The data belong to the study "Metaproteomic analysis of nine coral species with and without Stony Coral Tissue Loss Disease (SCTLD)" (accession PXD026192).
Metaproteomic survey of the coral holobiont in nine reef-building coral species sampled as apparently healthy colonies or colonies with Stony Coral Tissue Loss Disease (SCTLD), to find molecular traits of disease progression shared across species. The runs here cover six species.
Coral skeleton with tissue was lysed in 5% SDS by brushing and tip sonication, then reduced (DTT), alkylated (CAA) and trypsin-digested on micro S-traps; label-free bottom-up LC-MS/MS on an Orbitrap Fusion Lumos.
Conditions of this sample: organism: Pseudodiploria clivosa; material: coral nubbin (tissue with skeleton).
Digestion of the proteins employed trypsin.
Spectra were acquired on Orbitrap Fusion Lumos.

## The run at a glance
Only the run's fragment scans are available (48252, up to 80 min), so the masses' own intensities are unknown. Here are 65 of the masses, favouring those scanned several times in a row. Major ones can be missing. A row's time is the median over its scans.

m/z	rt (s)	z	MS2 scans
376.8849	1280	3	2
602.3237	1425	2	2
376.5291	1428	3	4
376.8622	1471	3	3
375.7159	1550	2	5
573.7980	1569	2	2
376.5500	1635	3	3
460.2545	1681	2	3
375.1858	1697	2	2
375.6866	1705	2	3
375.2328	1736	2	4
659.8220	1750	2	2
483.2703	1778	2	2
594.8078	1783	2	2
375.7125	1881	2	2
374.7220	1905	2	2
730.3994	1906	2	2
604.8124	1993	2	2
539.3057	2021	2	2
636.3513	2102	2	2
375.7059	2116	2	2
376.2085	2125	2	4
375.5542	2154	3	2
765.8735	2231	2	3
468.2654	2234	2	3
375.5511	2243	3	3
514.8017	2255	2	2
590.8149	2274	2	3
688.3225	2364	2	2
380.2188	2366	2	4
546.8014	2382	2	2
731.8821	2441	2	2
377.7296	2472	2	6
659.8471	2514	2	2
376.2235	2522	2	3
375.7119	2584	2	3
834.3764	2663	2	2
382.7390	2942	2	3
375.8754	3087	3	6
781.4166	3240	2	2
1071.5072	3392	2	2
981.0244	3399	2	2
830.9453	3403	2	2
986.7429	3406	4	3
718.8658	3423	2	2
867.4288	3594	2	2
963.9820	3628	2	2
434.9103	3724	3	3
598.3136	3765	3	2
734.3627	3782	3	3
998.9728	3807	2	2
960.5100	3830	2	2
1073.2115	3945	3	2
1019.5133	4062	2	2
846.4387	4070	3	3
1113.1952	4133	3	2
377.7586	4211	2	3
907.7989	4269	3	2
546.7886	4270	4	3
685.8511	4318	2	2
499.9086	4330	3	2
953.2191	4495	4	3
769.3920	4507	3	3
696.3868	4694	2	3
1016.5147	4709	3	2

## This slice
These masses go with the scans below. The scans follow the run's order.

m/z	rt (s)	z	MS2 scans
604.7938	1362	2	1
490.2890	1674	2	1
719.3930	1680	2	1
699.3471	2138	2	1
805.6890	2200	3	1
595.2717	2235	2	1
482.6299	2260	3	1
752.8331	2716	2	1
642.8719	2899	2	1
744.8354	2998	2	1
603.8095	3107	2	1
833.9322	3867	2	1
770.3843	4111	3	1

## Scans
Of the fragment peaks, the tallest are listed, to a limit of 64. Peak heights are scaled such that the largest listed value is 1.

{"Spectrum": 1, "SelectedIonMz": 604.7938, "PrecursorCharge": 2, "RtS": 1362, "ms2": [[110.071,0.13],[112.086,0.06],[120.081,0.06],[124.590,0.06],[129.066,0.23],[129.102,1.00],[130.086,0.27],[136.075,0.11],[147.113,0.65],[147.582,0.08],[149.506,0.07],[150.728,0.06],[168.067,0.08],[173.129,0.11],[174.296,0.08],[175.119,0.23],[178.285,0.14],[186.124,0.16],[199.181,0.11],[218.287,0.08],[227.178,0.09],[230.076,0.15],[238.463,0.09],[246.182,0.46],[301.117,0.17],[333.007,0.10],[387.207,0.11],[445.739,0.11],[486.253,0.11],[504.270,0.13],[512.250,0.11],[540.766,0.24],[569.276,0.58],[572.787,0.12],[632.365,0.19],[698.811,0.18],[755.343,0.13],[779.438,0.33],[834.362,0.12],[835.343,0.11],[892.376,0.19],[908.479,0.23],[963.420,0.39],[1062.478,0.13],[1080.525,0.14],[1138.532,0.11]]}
Peak assignments: 120.081 imm. F; 129.066 b2; 129.102 y1-H2O; 130.086 y1-NH3; 147.113 y1; 230.076 GGD internal; 246.182 y2; 301.117 b4; 445.739 y7-H2O++; 486.253 y4-H2O; 504.270 y4; 512.250 y8++; 540.766 y9++; 569.276 y10++; 632.365 y5; 779.438 y6; 834.362 b8; 908.479 y7; 963.420 b9; 1062.478 b10; 1080.525 y9
Call: AGGDEFKEEVK - 99%

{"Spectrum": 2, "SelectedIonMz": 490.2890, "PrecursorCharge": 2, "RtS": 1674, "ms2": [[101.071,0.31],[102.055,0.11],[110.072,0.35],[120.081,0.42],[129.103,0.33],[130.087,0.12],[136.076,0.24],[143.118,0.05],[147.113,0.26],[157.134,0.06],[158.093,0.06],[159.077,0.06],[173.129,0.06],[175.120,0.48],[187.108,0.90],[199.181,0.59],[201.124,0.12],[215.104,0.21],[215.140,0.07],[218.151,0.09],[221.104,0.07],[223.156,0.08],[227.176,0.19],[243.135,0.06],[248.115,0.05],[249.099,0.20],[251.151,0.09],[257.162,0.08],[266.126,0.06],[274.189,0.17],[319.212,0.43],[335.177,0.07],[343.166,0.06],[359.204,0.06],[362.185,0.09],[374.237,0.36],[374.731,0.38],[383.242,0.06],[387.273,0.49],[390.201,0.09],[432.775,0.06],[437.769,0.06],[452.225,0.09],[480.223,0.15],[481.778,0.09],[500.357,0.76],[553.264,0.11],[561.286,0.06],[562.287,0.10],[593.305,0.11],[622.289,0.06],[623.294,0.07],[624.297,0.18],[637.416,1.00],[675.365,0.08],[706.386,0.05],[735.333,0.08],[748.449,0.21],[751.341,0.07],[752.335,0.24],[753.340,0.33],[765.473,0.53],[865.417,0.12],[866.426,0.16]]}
Peak assignments: 101.071 imm. Q; 110.072 imm. H; 158.093 y1-NH3; 175.120 y1; 187.108 a2; 199.181 II-CO internal; 215.104 b2; 223.156 HI-CO internal; 227.176 II internal; 251.151 HI internal; 257.162 y2-NH3; 266.126 QH internal; 274.189 y2; 319.212 y5++; 343.166 b3; 374.731 y6-NH3++; 383.242 y6++; 387.273 y3; 432.775 y7++; 452.225 a4; 480.223 b4; 481.778 p-NH3++; 500.357 y4; 593.305 b5; 637.416 y5; 706.386 b6; 748.449 y6-NH3; 765.473 y6
Call: DVQHIIVR - 99%

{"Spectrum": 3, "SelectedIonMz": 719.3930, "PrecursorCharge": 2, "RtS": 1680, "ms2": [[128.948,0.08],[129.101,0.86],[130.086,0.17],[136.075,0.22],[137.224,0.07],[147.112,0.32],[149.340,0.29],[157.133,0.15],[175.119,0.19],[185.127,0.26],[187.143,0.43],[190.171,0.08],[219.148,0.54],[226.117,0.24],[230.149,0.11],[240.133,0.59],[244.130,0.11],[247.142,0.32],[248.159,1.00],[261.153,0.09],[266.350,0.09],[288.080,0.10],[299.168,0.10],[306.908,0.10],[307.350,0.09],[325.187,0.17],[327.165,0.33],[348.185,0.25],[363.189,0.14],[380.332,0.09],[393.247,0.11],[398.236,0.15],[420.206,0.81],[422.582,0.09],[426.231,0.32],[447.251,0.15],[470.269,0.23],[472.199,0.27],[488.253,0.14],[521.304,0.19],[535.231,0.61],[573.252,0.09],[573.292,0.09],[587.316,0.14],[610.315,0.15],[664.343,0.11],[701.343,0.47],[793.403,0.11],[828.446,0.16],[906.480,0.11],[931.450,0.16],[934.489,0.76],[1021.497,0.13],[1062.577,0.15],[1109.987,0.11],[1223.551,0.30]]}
Peak assignments: 129.101 y1-H2O; 130.086 y1-NH3; 136.075 imm. Y; 147.112 y1; 219.148 a2; 244.130 y2-NH3; 247.142 b2; 261.153 y2; 325.187 PQV internal; 348.185 y3; 447.251 y4; 587.316 y10-H2O++; 610.315 y5; 828.446 b7; 934.489 y8; 1062.577 y9
Call: FVEKPQVYVSNK - 99%

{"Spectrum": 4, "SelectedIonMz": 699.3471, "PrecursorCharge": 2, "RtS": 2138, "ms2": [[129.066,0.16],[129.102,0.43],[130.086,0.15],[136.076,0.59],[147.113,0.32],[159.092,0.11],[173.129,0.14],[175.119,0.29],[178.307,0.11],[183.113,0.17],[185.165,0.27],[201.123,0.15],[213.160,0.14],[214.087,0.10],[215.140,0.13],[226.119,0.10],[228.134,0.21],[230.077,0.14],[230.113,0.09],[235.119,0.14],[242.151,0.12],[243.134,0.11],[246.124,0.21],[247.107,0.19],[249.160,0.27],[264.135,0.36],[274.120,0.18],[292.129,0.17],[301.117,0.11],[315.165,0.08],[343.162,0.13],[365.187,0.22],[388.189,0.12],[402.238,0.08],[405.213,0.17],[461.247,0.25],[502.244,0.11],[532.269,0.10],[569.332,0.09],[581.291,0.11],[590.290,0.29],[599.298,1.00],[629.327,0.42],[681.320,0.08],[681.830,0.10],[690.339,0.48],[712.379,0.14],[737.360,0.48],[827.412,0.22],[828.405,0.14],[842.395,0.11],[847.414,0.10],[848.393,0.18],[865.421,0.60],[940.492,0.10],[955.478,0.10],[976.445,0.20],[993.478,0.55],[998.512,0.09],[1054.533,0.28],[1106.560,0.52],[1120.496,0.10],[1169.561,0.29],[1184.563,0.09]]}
Peak assignments: 136.076 imm. Y; 175.119 y1; 242.151 LQ internal; 264.135 a2; 274.120 b2-H2O; 292.129 b2; 388.189 b3-NH3; 405.213 b3; 461.247 y4; 590.290 y5; 690.339 p-H2O++; 737.360 y6; 847.414 y7-H2O; 848.393 y7-NH3; 865.421 y7; 976.445 y8-NH3; 993.478 y8; 1106.560 y9
Call: QYLQQFEAQSR - 99%

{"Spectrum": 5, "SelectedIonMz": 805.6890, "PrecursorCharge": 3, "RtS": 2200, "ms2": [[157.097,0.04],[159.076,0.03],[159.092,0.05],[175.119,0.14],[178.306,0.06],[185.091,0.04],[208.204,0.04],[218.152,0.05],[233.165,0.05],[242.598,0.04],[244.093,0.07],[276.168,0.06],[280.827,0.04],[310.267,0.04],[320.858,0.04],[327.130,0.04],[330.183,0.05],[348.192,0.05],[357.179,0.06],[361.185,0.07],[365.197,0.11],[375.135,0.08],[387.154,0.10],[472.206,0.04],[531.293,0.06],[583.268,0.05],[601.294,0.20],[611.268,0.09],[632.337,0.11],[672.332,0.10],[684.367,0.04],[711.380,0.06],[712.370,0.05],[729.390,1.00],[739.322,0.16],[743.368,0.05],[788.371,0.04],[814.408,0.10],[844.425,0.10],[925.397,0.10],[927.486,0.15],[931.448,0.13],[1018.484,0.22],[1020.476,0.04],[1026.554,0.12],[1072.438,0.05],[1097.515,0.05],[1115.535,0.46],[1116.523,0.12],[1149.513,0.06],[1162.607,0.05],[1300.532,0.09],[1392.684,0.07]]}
Peak assignments: no assignments
Call: unknown

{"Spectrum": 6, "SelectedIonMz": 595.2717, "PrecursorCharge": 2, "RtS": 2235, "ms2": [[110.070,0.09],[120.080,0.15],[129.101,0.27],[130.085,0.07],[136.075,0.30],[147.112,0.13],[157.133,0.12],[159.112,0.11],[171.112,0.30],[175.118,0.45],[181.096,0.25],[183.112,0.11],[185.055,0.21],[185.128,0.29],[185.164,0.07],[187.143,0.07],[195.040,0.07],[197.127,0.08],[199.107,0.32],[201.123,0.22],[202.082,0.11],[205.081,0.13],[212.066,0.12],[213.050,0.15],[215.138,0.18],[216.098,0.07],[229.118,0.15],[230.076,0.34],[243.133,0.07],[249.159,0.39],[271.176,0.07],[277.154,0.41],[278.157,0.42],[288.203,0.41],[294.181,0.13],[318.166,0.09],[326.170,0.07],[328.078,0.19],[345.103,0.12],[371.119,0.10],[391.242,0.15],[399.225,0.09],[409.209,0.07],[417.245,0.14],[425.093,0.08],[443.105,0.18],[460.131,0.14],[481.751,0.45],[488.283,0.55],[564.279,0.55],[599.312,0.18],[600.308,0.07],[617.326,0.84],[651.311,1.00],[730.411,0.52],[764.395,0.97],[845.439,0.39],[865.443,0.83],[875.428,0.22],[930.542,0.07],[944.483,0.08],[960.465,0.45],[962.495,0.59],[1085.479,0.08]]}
Peak assignments: 175.118 y1; 202.082 a2; 212.066 b2-H2O; 213.050 b2-NH3; 230.076 b2; 271.176 y2-NH3; 288.203 y2; 328.078 b3-NH3; 345.103 b3; 417.245 y3; 443.105 b4-NH3; 460.131 b4; 488.283 y4; 599.312 y5-H2O; 617.326 y5; 730.411 y6; 845.439 y7; 960.465 y8
Call: DNDDLEAEIR - 99%

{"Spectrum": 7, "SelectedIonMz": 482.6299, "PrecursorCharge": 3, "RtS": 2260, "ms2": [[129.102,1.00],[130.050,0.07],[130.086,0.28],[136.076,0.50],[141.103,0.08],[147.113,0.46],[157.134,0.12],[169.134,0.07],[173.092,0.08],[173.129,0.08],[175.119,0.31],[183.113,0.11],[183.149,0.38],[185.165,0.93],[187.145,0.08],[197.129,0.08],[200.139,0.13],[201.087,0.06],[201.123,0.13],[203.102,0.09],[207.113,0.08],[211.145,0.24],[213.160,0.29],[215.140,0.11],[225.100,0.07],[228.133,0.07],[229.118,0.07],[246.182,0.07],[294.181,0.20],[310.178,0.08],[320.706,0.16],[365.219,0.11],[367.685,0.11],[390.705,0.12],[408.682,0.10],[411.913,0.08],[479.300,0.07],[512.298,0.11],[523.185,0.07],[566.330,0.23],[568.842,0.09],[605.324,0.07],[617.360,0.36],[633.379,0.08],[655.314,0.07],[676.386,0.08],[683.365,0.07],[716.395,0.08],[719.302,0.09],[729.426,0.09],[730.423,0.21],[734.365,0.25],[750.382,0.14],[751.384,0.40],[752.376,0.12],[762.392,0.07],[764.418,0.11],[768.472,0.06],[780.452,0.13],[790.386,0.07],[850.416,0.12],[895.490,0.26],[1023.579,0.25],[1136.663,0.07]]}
Peak assignments: 129.102 y1-H2O; 130.086 y1-NH3; 147.113 y1; 185.165 a2; 213.160 b2; 411.913 y11+++; 479.300 y4; 512.298 y9++; 566.330 y5; 568.842 y10++; 617.360 y11++; 780.452 y7; 895.490 y8; 1023.579 y9; 1136.663 y10
Call: LVPLKDTISGFKK - 99%

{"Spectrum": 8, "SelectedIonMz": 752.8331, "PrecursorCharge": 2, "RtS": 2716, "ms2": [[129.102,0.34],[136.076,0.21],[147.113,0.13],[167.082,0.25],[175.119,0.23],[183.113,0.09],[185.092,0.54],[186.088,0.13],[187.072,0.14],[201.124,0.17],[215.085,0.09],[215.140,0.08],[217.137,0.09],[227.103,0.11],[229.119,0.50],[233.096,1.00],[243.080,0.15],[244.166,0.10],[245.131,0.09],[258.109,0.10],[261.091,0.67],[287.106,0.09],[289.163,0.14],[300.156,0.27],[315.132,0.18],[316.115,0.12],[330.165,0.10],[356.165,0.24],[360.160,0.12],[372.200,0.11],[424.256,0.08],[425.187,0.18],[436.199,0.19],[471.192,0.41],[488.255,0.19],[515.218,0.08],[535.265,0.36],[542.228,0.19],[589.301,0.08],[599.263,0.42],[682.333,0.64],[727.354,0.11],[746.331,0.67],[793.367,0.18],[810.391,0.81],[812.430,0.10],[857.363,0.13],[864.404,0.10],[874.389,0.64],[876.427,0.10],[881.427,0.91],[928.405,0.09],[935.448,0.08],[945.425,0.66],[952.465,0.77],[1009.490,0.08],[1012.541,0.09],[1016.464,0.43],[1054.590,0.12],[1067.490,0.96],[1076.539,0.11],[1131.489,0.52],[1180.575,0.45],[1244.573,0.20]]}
Peak assignments: no assignments
Call: unidentified

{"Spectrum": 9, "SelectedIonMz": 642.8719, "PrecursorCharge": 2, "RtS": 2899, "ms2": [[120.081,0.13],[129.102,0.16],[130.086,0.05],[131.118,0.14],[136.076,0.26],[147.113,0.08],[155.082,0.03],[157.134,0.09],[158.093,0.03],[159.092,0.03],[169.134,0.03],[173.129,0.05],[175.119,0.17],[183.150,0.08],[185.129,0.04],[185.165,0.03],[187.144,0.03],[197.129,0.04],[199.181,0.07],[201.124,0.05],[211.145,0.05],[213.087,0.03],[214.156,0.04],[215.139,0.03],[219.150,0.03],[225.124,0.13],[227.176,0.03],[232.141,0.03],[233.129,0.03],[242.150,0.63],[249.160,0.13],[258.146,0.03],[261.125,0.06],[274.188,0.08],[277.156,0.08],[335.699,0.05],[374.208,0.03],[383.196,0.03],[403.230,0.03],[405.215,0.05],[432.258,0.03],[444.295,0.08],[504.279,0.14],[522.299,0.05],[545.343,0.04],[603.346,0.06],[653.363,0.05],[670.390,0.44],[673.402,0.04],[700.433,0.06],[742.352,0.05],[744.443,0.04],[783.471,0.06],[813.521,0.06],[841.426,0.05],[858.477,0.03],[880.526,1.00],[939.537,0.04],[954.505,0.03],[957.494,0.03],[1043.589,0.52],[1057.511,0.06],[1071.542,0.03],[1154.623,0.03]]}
Peak assignments: 136.076 imm. Y; 158.093 y1-NH3; 175.119 y1; 183.150 PI-CO internal; 211.145 PI internal; 214.156 a2; 225.124 b2-NH3; 233.129 YP-CO internal; 242.150 b2; 261.125 YP internal; 335.699 y6++; 374.208 YPI internal; 383.196 PEGV internal; 405.215 b3; 432.258 y8-NH3++; 444.295 y4; 522.299 y9++; 653.363 y6-NH3; 670.390 y6; 783.471 y7; 880.526 y8; 1043.589 y9; 1154.623 y10-NH3
Call: LQYPIPEGVLR - 99%

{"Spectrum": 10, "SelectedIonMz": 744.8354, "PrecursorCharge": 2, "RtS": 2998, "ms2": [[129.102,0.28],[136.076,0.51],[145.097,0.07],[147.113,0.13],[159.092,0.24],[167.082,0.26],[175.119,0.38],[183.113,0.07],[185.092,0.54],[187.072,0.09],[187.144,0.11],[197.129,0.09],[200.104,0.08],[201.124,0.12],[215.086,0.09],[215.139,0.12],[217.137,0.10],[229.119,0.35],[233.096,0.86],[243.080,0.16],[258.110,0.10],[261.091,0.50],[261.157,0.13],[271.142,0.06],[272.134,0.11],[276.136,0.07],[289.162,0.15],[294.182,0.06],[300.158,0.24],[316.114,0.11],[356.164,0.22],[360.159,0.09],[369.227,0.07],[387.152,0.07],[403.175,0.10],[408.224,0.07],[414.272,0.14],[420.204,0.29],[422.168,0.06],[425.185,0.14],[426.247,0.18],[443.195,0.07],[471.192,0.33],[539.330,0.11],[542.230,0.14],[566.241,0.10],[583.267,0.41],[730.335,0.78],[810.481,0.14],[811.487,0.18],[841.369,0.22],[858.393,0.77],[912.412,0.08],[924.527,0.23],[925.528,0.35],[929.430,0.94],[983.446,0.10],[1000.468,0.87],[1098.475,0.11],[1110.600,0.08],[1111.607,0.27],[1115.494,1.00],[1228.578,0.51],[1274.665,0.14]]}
Peak assignments: no assignments
Call: no peptide assigned

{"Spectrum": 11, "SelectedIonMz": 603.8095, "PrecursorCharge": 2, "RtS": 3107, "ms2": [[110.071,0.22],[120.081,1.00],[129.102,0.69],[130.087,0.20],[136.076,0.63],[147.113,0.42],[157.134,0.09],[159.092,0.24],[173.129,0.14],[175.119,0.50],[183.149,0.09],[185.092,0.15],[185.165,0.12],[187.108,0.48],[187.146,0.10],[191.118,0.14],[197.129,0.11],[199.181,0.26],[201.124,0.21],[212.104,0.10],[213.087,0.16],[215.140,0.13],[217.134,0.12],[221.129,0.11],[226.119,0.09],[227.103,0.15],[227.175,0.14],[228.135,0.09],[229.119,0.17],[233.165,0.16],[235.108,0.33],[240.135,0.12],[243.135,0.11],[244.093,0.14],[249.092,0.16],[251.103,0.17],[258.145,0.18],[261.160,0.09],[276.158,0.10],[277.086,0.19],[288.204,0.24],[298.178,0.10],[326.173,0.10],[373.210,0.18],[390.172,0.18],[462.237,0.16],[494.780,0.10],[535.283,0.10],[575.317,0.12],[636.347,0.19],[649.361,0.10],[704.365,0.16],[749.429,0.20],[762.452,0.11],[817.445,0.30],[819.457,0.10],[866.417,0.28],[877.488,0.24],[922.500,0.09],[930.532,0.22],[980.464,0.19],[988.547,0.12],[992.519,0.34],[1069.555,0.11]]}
Peak assignments: no assignments
Call: none found

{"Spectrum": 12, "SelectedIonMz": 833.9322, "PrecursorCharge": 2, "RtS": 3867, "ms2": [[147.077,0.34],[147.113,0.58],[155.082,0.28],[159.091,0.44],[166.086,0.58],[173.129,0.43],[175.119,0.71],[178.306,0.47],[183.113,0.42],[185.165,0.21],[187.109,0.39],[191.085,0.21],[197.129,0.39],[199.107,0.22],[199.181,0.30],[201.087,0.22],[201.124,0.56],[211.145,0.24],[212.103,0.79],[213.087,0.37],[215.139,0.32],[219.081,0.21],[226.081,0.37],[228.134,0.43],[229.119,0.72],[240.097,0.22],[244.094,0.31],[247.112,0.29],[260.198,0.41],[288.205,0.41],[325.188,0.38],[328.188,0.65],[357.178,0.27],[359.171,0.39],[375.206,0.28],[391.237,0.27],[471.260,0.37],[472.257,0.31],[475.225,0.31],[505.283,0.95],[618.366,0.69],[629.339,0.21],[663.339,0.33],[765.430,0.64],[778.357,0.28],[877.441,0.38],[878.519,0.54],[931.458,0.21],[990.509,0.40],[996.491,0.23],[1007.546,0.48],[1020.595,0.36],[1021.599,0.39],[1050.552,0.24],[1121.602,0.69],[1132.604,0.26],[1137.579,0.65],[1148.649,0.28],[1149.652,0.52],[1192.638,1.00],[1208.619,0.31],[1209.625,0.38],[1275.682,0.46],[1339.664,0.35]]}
Peak assignments: no assignments
Call: unassigned

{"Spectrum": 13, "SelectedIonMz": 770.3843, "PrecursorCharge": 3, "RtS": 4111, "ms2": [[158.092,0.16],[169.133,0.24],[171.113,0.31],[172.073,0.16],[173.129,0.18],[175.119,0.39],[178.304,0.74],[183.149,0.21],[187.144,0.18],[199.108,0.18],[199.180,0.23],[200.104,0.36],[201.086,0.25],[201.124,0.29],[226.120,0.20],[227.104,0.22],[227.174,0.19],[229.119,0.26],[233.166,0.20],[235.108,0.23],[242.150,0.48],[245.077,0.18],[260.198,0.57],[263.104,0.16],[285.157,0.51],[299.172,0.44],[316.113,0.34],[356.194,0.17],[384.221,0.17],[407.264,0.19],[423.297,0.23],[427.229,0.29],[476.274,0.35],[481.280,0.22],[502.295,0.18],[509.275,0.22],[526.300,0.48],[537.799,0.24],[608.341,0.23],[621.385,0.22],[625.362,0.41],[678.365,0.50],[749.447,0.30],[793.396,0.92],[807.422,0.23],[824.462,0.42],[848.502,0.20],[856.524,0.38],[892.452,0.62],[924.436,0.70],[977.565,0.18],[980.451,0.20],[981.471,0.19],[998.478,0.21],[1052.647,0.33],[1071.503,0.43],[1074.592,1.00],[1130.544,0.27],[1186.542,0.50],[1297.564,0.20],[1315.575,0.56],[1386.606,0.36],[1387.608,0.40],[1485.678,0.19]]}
Peak assignments: no assignments
Call: no confident match

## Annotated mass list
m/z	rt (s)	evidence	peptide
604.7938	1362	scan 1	AGGDEFKEEVK
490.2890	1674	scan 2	DVQHIIVR
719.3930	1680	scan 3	FVEKPQVYVSNK
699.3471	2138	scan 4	QYLQQFEAQSR
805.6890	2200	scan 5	unknown
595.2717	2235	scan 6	DNDDLEAEIR
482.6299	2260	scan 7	LVPLKDTISGFKK
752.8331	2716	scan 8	unknown
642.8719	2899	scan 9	LQYPIPEGVLR
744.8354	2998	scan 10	unknown
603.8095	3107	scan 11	unknown
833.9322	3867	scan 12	unknown
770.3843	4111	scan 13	unknown